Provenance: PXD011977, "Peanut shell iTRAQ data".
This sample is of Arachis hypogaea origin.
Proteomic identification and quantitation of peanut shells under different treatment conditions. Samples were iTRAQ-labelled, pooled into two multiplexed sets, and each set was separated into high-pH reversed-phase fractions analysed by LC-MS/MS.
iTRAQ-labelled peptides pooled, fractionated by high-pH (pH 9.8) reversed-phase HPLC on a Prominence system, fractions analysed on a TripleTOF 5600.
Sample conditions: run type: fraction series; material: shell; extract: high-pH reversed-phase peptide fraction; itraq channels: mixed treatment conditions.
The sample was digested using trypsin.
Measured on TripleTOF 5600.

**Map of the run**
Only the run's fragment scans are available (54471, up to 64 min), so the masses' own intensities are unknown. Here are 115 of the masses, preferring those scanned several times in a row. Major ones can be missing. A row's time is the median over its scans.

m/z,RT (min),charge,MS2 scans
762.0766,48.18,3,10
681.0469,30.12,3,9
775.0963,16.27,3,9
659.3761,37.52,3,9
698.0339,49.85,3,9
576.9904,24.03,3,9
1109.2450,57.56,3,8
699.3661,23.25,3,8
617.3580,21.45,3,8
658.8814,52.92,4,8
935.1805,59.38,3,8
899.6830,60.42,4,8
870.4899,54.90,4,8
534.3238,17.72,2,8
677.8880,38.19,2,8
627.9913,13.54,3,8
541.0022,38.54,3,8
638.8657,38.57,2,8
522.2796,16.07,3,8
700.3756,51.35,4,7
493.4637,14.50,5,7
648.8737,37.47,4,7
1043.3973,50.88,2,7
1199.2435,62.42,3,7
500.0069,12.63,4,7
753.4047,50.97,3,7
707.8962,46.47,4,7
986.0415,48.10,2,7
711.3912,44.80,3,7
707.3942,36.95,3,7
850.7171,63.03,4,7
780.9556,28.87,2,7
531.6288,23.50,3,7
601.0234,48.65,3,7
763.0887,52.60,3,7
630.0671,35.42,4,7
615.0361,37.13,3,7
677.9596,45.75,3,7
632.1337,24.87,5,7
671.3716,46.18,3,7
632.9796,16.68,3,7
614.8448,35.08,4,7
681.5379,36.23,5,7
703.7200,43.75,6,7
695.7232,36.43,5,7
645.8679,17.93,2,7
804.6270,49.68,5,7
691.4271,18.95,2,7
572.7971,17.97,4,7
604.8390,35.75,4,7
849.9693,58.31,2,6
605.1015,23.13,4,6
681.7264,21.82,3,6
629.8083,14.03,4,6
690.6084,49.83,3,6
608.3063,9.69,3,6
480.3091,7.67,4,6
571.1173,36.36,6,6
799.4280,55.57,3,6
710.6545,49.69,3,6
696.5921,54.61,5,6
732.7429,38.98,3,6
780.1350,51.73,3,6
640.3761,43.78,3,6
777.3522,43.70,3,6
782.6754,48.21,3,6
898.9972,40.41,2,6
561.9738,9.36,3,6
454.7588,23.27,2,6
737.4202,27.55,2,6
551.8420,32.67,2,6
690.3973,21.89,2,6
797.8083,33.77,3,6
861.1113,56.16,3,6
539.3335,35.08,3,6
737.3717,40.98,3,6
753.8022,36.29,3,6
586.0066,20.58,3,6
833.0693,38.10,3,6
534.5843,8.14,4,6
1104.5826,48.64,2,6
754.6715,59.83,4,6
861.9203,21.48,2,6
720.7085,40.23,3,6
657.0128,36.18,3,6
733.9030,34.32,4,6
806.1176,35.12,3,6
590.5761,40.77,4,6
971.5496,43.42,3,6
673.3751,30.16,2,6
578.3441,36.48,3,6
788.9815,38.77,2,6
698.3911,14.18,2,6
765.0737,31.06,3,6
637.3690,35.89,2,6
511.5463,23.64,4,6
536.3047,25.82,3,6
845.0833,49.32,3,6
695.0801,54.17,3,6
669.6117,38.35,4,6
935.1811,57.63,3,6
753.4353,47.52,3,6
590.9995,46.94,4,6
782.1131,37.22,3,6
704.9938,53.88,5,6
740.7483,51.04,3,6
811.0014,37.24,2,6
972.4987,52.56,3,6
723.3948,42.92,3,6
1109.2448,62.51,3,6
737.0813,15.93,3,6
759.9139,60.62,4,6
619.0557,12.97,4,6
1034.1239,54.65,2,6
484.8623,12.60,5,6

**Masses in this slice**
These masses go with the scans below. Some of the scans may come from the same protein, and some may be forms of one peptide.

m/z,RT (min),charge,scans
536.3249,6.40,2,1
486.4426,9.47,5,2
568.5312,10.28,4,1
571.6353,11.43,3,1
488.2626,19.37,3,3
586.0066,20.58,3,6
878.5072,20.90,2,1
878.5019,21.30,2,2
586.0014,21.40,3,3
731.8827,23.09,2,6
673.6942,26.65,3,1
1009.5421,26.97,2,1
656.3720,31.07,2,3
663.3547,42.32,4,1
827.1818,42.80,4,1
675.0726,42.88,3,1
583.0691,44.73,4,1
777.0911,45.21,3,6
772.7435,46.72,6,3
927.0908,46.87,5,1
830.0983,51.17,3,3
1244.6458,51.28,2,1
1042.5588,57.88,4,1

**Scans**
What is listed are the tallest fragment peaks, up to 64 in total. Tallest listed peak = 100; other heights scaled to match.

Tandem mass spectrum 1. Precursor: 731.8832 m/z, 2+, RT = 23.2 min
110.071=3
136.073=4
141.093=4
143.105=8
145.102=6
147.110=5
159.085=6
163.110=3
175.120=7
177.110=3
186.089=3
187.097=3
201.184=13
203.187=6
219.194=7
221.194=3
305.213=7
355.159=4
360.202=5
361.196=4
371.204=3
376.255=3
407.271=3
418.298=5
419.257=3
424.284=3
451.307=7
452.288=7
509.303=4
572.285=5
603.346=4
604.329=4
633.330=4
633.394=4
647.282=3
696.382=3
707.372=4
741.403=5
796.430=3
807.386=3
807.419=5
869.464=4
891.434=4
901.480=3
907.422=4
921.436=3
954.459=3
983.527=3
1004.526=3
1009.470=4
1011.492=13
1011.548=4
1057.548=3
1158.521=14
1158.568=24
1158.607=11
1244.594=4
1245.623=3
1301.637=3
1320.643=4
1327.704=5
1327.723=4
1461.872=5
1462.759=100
Proposed sequence: [iTRAQ8plex]-FGFSSASSVGGR
How sure: 90%
Annotation:
1462.759	precursor
1011.492	y11
452.288	b1
175.120	y1
305.213	intact tag
509.303	b2
633.330	y7
901.480	b6
807.386	y9
424.284	a1
954.459	y10
371.204	y4-NH3

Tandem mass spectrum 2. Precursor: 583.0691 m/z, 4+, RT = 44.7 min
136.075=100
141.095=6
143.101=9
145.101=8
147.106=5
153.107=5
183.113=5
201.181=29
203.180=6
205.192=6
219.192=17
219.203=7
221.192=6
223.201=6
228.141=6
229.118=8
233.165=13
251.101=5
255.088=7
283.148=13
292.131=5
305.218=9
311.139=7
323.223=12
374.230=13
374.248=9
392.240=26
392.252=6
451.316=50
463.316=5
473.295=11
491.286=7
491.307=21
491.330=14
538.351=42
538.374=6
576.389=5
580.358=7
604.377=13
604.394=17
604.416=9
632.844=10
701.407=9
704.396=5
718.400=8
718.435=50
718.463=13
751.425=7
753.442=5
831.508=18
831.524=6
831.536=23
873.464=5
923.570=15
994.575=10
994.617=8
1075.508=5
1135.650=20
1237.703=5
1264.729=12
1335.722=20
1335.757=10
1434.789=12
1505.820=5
Proposed sequence: [iTRAQ8plex]-SVLNLYFLDSGDYSK[iTRAQ8plex]
How sure: 90%
Not ruled out: [iTRAQ8plex]-SVLNLYFIDSGDYSK[iTRAQ8plex] 10%
I/L variants: identical fragment masses.
Annotation, assuming the first:
136.075	Y immonium
451.316	y1
718.435	b4
538.351	y2
392.240	b1
491.307	b2
604.394	b3
473.295	b2-H2O
994.575	b6
701.407	y3
229.118	internal LD
311.139	internal YF
831.524	b5
1237.703	b8-NH3
1075.508	y7
873.464	y5
251.101	internal YS
576.389	a3
463.316	a2

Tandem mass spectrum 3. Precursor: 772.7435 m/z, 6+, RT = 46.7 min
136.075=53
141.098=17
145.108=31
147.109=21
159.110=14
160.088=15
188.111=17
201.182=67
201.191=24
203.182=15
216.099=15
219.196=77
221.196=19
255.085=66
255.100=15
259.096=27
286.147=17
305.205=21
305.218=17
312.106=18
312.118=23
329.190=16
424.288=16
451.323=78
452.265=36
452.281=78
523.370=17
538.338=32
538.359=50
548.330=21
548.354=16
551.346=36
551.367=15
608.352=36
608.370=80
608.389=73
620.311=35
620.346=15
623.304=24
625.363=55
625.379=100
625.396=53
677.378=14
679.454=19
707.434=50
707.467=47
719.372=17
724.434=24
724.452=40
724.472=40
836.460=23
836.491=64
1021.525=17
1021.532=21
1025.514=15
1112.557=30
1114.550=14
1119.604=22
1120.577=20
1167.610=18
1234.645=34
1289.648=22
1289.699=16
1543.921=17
Proposed sequence: [iTRAQ8plex]-FVGVEFDSYSNSEFK[iTRAQ8plex]DPPYQHIGIDVNTLVSSK[iTRAQ8plex]
How sure: 90%
Annotation:
625.379	y3
608.370	b3
451.323	y1
452.281	b1
836.491	b5
625.363	y9-NH3++
136.075	Y immonium
538.359	y2
707.434	b4
724.452	y4
551.346	b2
608.352	y3-NH3
1167.610	b8-H2O
424.288	a1

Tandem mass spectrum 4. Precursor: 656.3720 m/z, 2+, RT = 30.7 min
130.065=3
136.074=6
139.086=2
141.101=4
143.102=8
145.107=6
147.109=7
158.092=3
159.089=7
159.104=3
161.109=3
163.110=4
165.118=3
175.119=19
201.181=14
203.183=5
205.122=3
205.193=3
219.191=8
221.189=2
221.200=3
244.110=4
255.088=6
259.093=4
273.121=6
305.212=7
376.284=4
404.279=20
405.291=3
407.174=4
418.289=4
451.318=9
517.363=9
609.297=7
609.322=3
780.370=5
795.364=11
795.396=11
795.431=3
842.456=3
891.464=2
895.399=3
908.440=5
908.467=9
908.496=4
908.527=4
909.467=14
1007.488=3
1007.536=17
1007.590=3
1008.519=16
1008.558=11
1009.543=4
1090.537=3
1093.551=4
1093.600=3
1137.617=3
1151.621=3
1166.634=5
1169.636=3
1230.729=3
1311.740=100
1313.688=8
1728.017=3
Proposed sequence: [iTRAQ8plex]-VIWGYVDR
How sure: 95%
Annotation:
404.279	b1
175.119	y1
795.364	y6
517.363	b2
908.467	y7
305.212	intact tag
609.297	y5
136.074	Y immonium
273.121	y2-NH3
376.284	a1
158.092	y1-NH3
1137.617	b7

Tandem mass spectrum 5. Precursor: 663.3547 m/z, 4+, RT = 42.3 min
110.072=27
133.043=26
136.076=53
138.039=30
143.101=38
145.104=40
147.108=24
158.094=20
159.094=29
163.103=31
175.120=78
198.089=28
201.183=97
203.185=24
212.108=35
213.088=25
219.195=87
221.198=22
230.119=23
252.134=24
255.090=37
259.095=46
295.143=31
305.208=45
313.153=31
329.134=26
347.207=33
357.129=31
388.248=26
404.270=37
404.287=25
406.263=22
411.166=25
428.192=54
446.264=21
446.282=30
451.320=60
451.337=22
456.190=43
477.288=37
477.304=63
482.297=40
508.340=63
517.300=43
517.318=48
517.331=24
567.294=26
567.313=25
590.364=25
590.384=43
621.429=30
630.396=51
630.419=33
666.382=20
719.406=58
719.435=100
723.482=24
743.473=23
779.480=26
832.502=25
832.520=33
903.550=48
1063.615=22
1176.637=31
Proposed sequence: [iTRAQ8plex]-TALELAC[Carbamidomethyl]PNTVSC[Carbamidomethyl]ADILAVATR
How sure: 99%
Annotation:
719.435	b4
175.120	y1
477.304	b2
630.396	y6
903.550	b6
517.300	y5
590.384	b3
347.207	y3
313.153	internal PNT
295.143	internal PNT-H2O
133.043	C(cam) immonium
832.502	b5
743.473	y7
406.263	b1
446.264	y4
158.094	y1-NH3

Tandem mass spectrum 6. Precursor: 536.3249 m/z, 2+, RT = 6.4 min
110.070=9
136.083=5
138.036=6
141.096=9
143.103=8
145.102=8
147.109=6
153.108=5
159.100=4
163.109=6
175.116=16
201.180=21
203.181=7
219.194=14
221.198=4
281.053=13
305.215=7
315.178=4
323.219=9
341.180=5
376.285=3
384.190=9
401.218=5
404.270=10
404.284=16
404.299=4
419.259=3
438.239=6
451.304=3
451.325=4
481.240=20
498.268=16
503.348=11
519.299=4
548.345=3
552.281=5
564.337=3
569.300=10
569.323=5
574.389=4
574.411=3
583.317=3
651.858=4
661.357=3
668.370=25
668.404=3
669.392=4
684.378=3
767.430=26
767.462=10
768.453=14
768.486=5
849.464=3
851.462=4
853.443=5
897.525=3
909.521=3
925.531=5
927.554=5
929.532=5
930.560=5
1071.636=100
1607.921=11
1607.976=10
Proposed sequence: [iTRAQ8plex]-VVAPPER
How sure: 99%
Annotation:
1071.636	precursor
668.370	y6
481.240	y4-NH3
175.116	y1
498.268	y4
404.284	b1
503.348	b2
569.300	y5
384.190	y3-NH3
552.281	y5-NH3
401.218	y3
768.486	b5
574.389	b3
376.285	a1
897.525	b6

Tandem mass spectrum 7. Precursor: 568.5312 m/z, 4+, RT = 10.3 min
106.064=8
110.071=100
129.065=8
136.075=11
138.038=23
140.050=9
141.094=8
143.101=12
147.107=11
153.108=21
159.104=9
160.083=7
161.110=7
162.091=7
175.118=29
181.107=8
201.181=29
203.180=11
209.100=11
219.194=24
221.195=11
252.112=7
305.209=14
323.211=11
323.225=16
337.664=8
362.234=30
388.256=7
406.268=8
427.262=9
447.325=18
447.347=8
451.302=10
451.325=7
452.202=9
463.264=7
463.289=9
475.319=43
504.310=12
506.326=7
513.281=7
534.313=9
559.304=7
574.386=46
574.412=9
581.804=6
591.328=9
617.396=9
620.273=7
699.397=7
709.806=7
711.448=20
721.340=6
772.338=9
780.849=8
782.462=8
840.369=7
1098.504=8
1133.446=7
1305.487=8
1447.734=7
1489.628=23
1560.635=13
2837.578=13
Proposed sequence: [iTRAQ8plex]-GLVHAALGDDDNDDRNNR
How sure: 99%
Annotation:
110.071	H immonium
574.386	b3
475.319	b2
362.234	b1
175.118	y1
1489.628	y13
711.448	b4
447.325	a2
1560.635	y14
427.262	b6++
772.338	y6-NH3
452.202	y7++
1305.487	y11
337.664	y5++
780.849	y14++
559.304	y4
1133.446	y9
709.806	y12++
840.369	y15-H2O++

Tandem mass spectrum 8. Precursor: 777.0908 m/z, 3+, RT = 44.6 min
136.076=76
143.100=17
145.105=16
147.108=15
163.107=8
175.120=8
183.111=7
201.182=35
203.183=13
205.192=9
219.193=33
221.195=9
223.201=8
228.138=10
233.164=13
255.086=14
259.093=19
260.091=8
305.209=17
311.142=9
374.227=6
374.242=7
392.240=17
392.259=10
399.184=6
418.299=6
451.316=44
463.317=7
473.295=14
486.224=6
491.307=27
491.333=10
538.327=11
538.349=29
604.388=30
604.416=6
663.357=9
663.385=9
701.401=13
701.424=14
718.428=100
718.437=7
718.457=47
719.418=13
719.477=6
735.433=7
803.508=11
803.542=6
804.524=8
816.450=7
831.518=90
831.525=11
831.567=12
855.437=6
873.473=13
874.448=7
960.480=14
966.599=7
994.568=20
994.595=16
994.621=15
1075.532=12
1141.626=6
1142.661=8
The same neutral mass as scan 2, in a different charge state and at about the same time. Shared peaks include that scan's b3, b4, b5, b6, y1, y2, y5 and y7.
Proposed sequence: [iTRAQ8plex]-SVLNLYFLDSGDYSK[iTRAQ8plex]
How sure: 90%
Not ruled out: [iTRAQ8plex]-SVLNLYFIDSGDYSK[iTRAQ8plex] 10%
I/L variants: identical fragment masses.
Annotation, assuming the first:
136.076	Y immonium
451.316	y1
604.388	b3
538.349	y2
491.307	b2
392.240	b1
994.595	b6
960.480	y6
473.295	b2-H2O
701.424	y3
873.473	y5
1075.532	y7
831.525	b5
816.450	y4
463.317	a2
718.437	b4
855.437	y5-H2O

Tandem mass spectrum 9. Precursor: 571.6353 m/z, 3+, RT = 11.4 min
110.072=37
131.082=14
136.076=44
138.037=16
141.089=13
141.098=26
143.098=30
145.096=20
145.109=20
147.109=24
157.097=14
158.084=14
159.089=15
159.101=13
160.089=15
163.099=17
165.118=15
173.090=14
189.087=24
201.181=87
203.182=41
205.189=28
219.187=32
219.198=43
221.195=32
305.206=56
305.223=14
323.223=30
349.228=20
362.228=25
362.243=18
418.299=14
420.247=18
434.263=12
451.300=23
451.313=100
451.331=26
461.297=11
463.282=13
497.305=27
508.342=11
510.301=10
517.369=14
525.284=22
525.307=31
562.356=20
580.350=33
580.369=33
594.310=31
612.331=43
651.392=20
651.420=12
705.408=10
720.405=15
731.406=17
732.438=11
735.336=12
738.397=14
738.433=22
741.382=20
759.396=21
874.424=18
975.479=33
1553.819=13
Proposed sequence: [iTRAQ8plex]-GYSFN[Deamidated]TSAEK[iTRAQ8plex]
How sure: 99%
Annotation:
451.313	y1
136.076	Y immonium
612.331	b3
580.369	y2
975.479	b6
594.310	b3-H2O
525.307	b2
497.305	a2
362.228	b1
738.433	y4
759.396	b4
741.382	b4-H2O
651.392	y3
562.356	y2-H2O
420.247	y5++
874.424	b5
731.406	a4

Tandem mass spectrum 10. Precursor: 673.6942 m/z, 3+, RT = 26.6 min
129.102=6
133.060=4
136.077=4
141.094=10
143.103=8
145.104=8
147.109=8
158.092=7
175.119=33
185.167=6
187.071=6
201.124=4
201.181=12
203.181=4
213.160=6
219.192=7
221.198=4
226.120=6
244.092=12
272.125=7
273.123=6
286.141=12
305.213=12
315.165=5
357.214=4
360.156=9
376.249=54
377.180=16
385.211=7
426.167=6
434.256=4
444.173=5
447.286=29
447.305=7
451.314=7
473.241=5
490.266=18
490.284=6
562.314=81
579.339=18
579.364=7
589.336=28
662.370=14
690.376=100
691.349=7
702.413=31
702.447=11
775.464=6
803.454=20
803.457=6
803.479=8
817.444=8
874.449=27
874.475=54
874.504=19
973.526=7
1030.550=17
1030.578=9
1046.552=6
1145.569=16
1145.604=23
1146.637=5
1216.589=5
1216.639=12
Proposed sequence: [iTRAQ8plex]-AADQLAN[Deamidated]GVGDIVISDR
How sure: 99%
Annotation:
690.376	b4
562.314	b3
376.249	b1
874.475	y8
175.119	y1
702.413	y6
447.286	b2
589.336	y5
1145.604	b9
874.504	b6
490.266	y4
1030.550	y10
377.180	y3
1145.569	y11
244.092	internal DQ
305.213	intact tag
286.141	internal GDI
1216.639	y12
360.156	y3-NH3
817.444	y7
973.526	y9
272.125	internal N[Deamidated]GV
158.092	y1-NH3
385.211	internal VGDI
213.160	internal IV
273.123	y2-NH3
187.071	internal AD
775.464	a5
1046.552	b8
803.457	b5
473.241	y4-NH3
201.124	internal IS

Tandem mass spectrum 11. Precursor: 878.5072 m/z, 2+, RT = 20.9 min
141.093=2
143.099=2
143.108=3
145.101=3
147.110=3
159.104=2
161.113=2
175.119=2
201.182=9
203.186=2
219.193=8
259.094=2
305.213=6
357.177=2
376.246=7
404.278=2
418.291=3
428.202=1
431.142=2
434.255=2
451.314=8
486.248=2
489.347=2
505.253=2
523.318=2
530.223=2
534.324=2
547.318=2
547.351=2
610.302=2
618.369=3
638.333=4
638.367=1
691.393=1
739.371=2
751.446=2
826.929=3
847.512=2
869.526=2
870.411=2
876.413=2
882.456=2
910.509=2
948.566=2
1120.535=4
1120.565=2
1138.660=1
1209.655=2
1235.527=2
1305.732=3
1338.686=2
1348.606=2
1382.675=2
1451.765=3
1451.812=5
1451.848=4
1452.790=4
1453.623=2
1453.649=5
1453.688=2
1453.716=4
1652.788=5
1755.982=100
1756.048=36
Proposed sequence: [iTRAQ8plex]-LEALDASTAEK[iTRAQ8plex]
How sure: 70%
Annotation:
1755.982	precursor
451.314	y1
618.369	b3
418.291	b1
1338.686	y10
1209.655	y9
910.509	y6

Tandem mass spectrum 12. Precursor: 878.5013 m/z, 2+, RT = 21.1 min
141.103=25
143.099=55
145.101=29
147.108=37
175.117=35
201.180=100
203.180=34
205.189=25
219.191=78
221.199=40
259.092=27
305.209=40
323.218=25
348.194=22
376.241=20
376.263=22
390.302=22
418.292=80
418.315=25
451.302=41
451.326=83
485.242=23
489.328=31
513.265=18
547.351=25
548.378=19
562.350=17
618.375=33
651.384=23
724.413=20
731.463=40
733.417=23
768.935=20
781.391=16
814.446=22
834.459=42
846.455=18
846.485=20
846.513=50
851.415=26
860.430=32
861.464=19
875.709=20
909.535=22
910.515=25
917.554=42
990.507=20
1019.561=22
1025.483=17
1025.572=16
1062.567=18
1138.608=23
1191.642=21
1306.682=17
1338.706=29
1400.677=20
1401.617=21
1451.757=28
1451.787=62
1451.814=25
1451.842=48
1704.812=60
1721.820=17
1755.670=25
Proposed sequence: [iTRAQ8plex]-LEALDASTAEK[iTRAQ8plex]
How sure: 98%
Annotation:
451.326	y1
418.292	b1
731.463	b4
618.375	b3
1338.706	y10
910.515	y6
1138.608	y8
390.302	a1
1191.642	y9-H2O
846.485	b5
513.265	y7++
562.350	y2-H2O

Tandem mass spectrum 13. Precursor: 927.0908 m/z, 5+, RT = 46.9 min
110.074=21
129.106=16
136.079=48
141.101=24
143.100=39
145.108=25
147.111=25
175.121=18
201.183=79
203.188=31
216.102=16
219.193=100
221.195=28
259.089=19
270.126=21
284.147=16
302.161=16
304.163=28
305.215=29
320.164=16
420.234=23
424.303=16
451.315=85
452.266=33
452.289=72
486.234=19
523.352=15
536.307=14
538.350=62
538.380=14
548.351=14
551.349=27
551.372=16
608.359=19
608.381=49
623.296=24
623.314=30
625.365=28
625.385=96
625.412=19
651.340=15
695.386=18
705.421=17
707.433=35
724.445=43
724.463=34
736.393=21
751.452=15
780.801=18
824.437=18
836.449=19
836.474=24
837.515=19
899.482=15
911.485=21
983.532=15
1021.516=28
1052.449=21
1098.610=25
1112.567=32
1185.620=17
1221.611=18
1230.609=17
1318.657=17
The same neutral mass as scan 3, at another charge and at about the same time. Shared peaks include that scan's b2, b3, b4, b5, y1, y2, y3 and y4.
Proposed sequence: [iTRAQ8plex]-FVGVEFDSYSNSEFK[iTRAQ8plex]DPPYQHIGIDVNTLVSSK[iTRAQ8plex]
How sure: 90%
Annotation:
625.385	y3
451.315	y1
452.289	b1
538.350	y2
608.381	b3
136.079	Y immonium
724.445	y4
707.433	b4
305.215	intact tag
551.349	b2
836.474	b5
623.296	internal PPYQH
110.074	H immonium
608.359	y3-NH3
486.234	internal PPYQ
1221.611	b16-H2O++
1318.657	b18-H2O++
1230.609	b16++
1185.620	b8
523.352	a2
983.532	b6

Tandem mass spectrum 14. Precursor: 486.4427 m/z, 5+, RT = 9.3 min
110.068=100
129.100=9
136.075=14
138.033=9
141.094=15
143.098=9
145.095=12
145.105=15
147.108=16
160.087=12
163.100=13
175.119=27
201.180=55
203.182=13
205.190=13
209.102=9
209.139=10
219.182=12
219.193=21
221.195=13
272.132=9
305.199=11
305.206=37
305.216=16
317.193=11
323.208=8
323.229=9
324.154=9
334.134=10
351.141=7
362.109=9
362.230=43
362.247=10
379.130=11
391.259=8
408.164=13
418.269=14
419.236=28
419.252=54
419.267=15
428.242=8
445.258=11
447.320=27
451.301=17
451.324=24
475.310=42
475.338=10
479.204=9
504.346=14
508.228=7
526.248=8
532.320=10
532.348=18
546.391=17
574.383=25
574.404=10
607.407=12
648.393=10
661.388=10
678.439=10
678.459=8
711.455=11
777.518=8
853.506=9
Proposed sequence: none found

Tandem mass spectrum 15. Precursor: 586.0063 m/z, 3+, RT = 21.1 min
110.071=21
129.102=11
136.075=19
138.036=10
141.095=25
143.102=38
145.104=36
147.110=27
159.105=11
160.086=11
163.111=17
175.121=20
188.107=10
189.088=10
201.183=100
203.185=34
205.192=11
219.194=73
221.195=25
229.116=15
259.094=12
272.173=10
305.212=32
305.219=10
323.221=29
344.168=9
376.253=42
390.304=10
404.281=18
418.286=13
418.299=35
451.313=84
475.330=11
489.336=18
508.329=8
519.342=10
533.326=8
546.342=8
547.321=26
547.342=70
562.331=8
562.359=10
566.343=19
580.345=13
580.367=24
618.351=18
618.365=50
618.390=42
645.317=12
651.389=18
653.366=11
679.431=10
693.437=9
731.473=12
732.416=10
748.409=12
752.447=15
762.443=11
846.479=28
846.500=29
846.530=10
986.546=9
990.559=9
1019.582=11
The same neutral mass as scan 12, at another charge and at about the same time. Shared peaks include scan 12's b1, b3, b4 and b5.
Proposed sequence: [iTRAQ8plex]-LEALDASTAEK[iTRAQ8plex]
How sure: 99%
Annotation:
451.313	y1
547.342	b2
618.365	b3
418.299	b1
305.212	intact tag
846.479	b5
580.367	y2
651.389	y3
752.447	y4
731.473	b4
519.342	a2
562.359	y2-H2O
390.304	a1
986.546	b7-H2O

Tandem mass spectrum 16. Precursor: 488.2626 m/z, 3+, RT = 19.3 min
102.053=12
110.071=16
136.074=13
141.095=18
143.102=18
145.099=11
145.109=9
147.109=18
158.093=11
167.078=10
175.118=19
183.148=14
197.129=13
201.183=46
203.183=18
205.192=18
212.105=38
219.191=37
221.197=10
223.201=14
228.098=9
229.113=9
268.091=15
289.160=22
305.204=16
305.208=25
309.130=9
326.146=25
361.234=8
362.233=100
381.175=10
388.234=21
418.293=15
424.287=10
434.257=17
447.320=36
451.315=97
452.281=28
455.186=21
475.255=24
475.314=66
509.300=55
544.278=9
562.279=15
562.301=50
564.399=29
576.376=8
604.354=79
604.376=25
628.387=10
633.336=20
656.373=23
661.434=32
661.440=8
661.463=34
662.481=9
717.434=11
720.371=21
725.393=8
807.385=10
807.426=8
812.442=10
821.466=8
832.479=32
Same neutral mass as scan 1, in a different charge state, but 4 min earlier. Recurring here: scan 1's b1, b2, y1, y7 and y9.
Proposed sequence: [iTRAQ8plex]-FGFSSASSVGGR
How sure: 99%
Annotation:
509.300	b2
562.301	y6
452.281	b1
475.255	y5
656.373	b3
289.160	y3
720.371	y8
388.234	y4
633.336	y7
175.118	y1
158.093	y1-NH3
628.387	a3
424.287	a1
807.385	y9
544.278	y6-H2O
725.393	b4-H2O

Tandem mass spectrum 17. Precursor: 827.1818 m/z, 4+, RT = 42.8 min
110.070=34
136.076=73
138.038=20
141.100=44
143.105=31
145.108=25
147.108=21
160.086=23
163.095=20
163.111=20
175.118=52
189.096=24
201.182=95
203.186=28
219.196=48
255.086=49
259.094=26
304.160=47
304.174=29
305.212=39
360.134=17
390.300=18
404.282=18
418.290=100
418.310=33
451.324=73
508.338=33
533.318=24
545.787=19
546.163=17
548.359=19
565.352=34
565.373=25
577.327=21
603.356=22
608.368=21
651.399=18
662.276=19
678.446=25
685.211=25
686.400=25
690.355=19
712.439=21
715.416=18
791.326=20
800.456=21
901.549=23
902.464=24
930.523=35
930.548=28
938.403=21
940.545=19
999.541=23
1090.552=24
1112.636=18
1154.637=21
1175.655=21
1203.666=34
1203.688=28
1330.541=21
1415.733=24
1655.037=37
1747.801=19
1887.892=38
Proposed sequence: [iTRAQ8plex]-LFLHDC[Carbamidomethyl]LPN[Deamidated]GC[Carbamidomethyl]DASVLISSTSFNK[iTRAQ8plex] isolated at M+1
How sure: 75%
Not ruled out: [iTRAQ8plex]-LFLHDC[Carbamidomethyl]LPNGC[Carbamidomethyl]DASVLISSTSFNK[iTRAQ8plex] isolated at M+2 15%
The extra dalton could be deamidation or an isotope peak.
Annotation, assuming the first:
418.290	b1
451.324	y1
305.212	intact tag
1887.892	b14-H2O
930.523	b5
110.070	H immonium
1203.666	b7
565.352	y2
565.373	b2
678.446	b3
1090.552	b6
1415.733	b9
712.439	y3
1175.655	a7
1747.801	b12
545.787	b6++
390.300	a1

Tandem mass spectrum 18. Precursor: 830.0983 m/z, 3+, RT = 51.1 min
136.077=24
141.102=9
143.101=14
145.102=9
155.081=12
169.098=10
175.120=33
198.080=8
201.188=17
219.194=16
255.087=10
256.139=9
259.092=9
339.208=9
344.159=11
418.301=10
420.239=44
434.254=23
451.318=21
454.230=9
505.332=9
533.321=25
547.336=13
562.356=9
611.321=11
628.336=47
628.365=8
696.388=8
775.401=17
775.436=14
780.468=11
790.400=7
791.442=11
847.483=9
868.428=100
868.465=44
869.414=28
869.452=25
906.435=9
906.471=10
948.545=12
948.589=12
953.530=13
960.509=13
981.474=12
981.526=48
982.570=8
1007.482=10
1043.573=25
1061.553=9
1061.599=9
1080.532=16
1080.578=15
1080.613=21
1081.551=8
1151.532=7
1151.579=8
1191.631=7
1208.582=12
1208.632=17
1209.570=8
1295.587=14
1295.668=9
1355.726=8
Proposed sequence: [iTRAQ8plex]-DLYGN[Deamidated]IVLSGGSTMFPGIADR
How sure: 98%
Annotation:
868.428	b5
981.526	b6
628.336	y6
420.239	b1
175.120	y1
533.321	b2
136.077	Y immonium
775.401	y7
1080.578	b7
1295.587	y13
1208.582	y12
155.081	internal PG
344.159	y3-NH3
611.321	y6-NH3
1007.482	y9
505.332	a2
906.435	y8
696.388	b3
1151.532	y11

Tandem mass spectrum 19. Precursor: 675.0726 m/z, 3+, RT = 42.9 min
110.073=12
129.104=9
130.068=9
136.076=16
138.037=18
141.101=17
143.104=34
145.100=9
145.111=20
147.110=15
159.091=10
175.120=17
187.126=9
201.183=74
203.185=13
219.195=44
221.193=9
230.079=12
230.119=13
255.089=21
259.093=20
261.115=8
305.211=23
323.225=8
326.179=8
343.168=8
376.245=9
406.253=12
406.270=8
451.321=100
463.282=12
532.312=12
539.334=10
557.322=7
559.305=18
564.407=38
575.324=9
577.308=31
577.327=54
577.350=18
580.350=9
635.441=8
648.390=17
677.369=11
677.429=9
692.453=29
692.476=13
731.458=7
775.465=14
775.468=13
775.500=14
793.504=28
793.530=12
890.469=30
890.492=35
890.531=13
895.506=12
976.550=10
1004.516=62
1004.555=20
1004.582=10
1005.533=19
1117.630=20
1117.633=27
Proposed sequence: [iTRAQ8plex]-TGNVVDNLLTGALK[iTRAQ8plex]
How sure: 99%
Annotation:
451.321	y1
1004.516	b7
577.327	b3
564.407	y2
890.492	b6
692.453	y4
793.504	y5
1117.630	b8
559.305	b3-H2O
775.465	b5
775.500	y5-H2O
463.282	b2
406.253	b1
635.441	y3

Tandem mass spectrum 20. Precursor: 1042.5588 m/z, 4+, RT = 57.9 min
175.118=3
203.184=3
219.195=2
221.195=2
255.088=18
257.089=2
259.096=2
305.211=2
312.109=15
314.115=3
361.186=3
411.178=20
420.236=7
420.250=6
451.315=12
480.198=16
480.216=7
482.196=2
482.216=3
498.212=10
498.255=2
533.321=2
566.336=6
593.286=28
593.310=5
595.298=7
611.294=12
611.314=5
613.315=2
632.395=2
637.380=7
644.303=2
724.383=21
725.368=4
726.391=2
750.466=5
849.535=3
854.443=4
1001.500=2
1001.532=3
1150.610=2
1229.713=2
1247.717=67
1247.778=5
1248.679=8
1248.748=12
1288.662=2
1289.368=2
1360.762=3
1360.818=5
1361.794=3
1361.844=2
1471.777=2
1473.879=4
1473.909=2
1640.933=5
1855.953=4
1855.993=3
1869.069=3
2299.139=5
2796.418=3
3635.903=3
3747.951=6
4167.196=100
Proposed sequence: [iTRAQ8plex]-DIVLALATNRPGDLDSAVADRIDEVLEFPLPGEGER
How sure: 90%
Annotation:
4167.196	precursor
420.236	b1
3747.951	y35
1640.933	b13
2299.139	y21
1855.953	y16
854.443	y8
361.186	y3
2796.418	y26
175.118	y1
1869.069	b15
305.211	intact tag
533.321	b2
1001.500	y9
632.395	b3
613.315	y11-H2O++
1288.662	b34+++
644.303	y6

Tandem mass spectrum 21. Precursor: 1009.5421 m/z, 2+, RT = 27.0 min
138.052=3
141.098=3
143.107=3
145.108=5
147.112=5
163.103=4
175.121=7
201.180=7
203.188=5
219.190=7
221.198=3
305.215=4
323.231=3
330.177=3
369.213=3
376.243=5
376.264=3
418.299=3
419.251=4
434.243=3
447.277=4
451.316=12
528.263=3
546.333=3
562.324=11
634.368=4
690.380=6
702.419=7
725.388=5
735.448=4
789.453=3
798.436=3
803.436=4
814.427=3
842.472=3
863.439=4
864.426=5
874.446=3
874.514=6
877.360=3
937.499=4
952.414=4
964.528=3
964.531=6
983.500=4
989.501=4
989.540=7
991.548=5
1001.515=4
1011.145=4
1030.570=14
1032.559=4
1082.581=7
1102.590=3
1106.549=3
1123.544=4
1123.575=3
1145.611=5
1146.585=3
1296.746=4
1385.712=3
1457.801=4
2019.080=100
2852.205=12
Compared with scan 10, the neutral mass is about 0.99 Da lighter. Recurring here: scan 10's b1, b3, b4, b6, y1, y6 and y10.
Proposed sequence: [iTRAQ8plex]-AADQLANGVGDIVISDR
How sure: 90%
Annotation:
1030.570	y10
562.324	b3
175.121	y1
702.419	y6
874.514	b6
690.380	b4
376.243	b1
305.215	intact tag
874.446	y8

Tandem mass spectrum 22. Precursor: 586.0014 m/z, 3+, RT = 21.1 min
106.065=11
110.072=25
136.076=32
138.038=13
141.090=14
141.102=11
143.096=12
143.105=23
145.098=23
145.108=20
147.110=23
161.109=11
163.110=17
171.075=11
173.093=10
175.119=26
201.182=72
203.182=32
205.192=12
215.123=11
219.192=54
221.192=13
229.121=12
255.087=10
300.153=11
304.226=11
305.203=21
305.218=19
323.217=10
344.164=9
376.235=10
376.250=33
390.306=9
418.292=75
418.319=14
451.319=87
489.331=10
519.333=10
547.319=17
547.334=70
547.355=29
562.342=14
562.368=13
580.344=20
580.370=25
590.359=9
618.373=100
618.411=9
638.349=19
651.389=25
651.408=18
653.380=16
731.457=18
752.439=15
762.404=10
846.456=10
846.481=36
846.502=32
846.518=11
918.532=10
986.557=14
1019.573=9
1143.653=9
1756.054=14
The same neutral mass as scan 12, in a different charge state and at about the same time. Shared peaks include that scan's b1, b3, b4, b5 and y1.
Proposed sequence: [iTRAQ8plex]-LEALDASTAEK[iTRAQ8plex]
How sure: 99%
Annotation:
618.373	b3
451.319	y1
418.292	b1
547.334	b2
846.481	b5
651.389	y3
731.457	b4
752.439	y4
562.342	y2-H2O
986.557	b7-H2O
300.153	internal ALD
519.333	a2
390.306	a1

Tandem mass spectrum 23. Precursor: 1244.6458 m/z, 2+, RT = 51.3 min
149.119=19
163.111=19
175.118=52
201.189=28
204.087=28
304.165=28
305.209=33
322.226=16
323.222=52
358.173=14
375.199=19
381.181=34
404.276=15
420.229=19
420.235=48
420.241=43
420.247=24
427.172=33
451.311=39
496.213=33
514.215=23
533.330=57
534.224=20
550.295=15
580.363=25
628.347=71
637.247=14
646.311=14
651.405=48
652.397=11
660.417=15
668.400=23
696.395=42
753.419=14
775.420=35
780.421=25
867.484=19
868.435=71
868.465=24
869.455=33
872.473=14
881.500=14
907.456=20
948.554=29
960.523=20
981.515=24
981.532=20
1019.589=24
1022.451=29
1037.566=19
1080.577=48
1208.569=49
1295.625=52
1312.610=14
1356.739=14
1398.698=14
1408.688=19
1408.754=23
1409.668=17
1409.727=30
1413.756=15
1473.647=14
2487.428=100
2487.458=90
The same neutral mass as scan 18, at another charge and at about the same time. Recurring here: scan 18's b2, b3, b5, b6, b7, y1, y6 and y12.
Proposed sequence: [iTRAQ8plex]-DLYGN[Deamidated]IVLSGGSTMFPGIADR
How sure: 99%
Annotation:
628.347	y6
868.435	b5
533.330	b2
1295.625	y13
175.118	y1
1208.569	y12
1080.577	b7
420.241	b1
696.395	b3
775.420	y7
981.515	b6
668.400	a3
1408.688	y14
753.419	b4

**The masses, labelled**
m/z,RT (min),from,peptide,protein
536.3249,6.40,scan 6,[iTRAQ8plex]-VVAPPER,Actin (A0A445BAE6)
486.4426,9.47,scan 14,unknown,-
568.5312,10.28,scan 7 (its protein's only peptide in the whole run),[iTRAQ8plex]-GLVHAALGDDDNDDRNNR,EndoU domain-containing protein (A0A445ESH5) (rests on one peptide)
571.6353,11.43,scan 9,[iTRAQ8plex]-GYSFN[Deamidated]TSAEK[iTRAQ8plex],Actin (A0A445BAE6)
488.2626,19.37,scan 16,[iTRAQ8plex]-FGFSSASSVGGR,Legume lectin domain-containing protein (A0A445BCS5)
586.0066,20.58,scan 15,[iTRAQ8plex]-LEALDASTAEK[iTRAQ8plex],ABC transporter domain-containing protein (A0A445BWK1)
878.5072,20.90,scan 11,[iTRAQ8plex]-LEALDASTAEK[iTRAQ8plex] (uncertain),"ABC transporter domain-containing protein (A0A445BWK1), if the peptide is right"
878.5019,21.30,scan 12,[iTRAQ8plex]-LEALDASTAEK[iTRAQ8plex],ABC transporter domain-containing protein (A0A445BWK1)
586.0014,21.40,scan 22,[iTRAQ8plex]-LEALDASTAEK[iTRAQ8plex],ABC transporter domain-containing protein (A0A445BWK1)
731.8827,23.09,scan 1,[iTRAQ8plex]-FGFSSASSVGGR,Legume lectin domain-containing protein (A0A445BCS5)
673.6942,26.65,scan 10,[iTRAQ8plex]-AADQLAN[Deamidated]GVGDIVISDR,ABC transporter domain-containing protein (A0A445BWK1)
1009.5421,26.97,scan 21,[iTRAQ8plex]-AADQLANGVGDIVISDR,ABC transporter domain-containing protein (A0A445BWK1)
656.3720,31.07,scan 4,[iTRAQ8plex]-VIWGYVDR,AAA+ ATPase domain-containing protein (A0A445A7B0)
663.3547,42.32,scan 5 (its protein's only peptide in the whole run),[iTRAQ8plex]-TALELAC[Carbamidomethyl]PNTVSC[Carbamidomethyl]ADILAVATR,Peroxidase (A0A444YTT6) (rests on one peptide)
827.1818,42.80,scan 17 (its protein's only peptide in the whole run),[iTRAQ8plex]-LFLHDC[Carbamidomethyl]LPN[Deamidated]GC[Carbamidomethyl]DASVLISSTSFNK[iTRAQ8plex] isolated at M+1 (uncertain),Peroxidase (A0A444YTT6) (rests on one peptide)
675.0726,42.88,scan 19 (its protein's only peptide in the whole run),[iTRAQ8plex]-TGNVVDNLLTGALK[iTRAQ8plex],C2 domain-containing protein (A0A444X1A4) (rests on one peptide)
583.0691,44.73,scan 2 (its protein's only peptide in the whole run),[iTRAQ8plex]-SVLNLYFLDSGDYSK[iTRAQ8plex],Calcineurin-like phosphoesterase domain-containing protein (A0A444YLN6) (rests on one peptide)
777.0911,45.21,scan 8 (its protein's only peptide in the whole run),[iTRAQ8plex]-SVLNLYFLDSGDYSK[iTRAQ8plex],Calcineurin-like phosphoesterase domain-containing protein (A0A444YLN6) (rests on one peptide)
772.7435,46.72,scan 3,[iTRAQ8plex]-FVGVEFDSYSNSEFK[iTRAQ8plex]DPPYQHIGIDVNTLVSSK[iTRAQ8plex],Legume lectin domain-containing protein (A0A445BCS5)
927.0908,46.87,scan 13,[iTRAQ8plex]-FVGVEFDSYSNSEFK[iTRAQ8plex]DPPYQHIGIDVNTLVSSK[iTRAQ8plex],Legume lectin domain-containing protein (A0A445BCS5)
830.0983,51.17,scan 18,[iTRAQ8plex]-DLYGN[Deamidated]IVLSGGSTMFPGIADR,Actin (A0A445BAE6)
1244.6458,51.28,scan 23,[iTRAQ8plex]-DLYGN[Deamidated]IVLSGGSTMFPGIADR,Actin (A0A445BAE6)
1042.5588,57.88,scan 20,[iTRAQ8plex]-DIVLALATNRPGDLDSAVADRIDEVLEFPLPGEGER,AAA+ ATPase domain-containing protein (A0A445A7B0)

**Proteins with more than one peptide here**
- Scans 1, 3, 13 and 16: 2 peptides of Legume lectin domain-containing protein (Ahy_A09g041435, A0A445BCS5). These scans cover residues 428-460 and 515-526 of its 558 residues.
- Scans 4 and 20: 2 peptides of AAA+ ATPase domain-containing protein (Ahy_B03g067605, A0A445A7B0). These scans cover residues 309-316 and 490-525 of its 633 residues.
- Scans 5 and 17: 2 peptides of Peroxidase (Ahy_B06g085187, A0A444YTT6). These scans cover residues 61-84 and 108-129 of its 325 residues.
- Scans 6, 9, 18 and 23: 3 peptides of Actin (Ahy_A10g050757, A0A445BAE6). These scans cover residues 199-208, 294-314 and 331-337 of its 377 residues.
- Scans 10, 12, 15, 21 and 22: 2 peptides of ABC transporter domain-containing protein (Ahy_A08g039361, A0A445BWK1). These scans cover residues 41-57 and 183-193 of its 598 residues. Scan 11 may belong here too.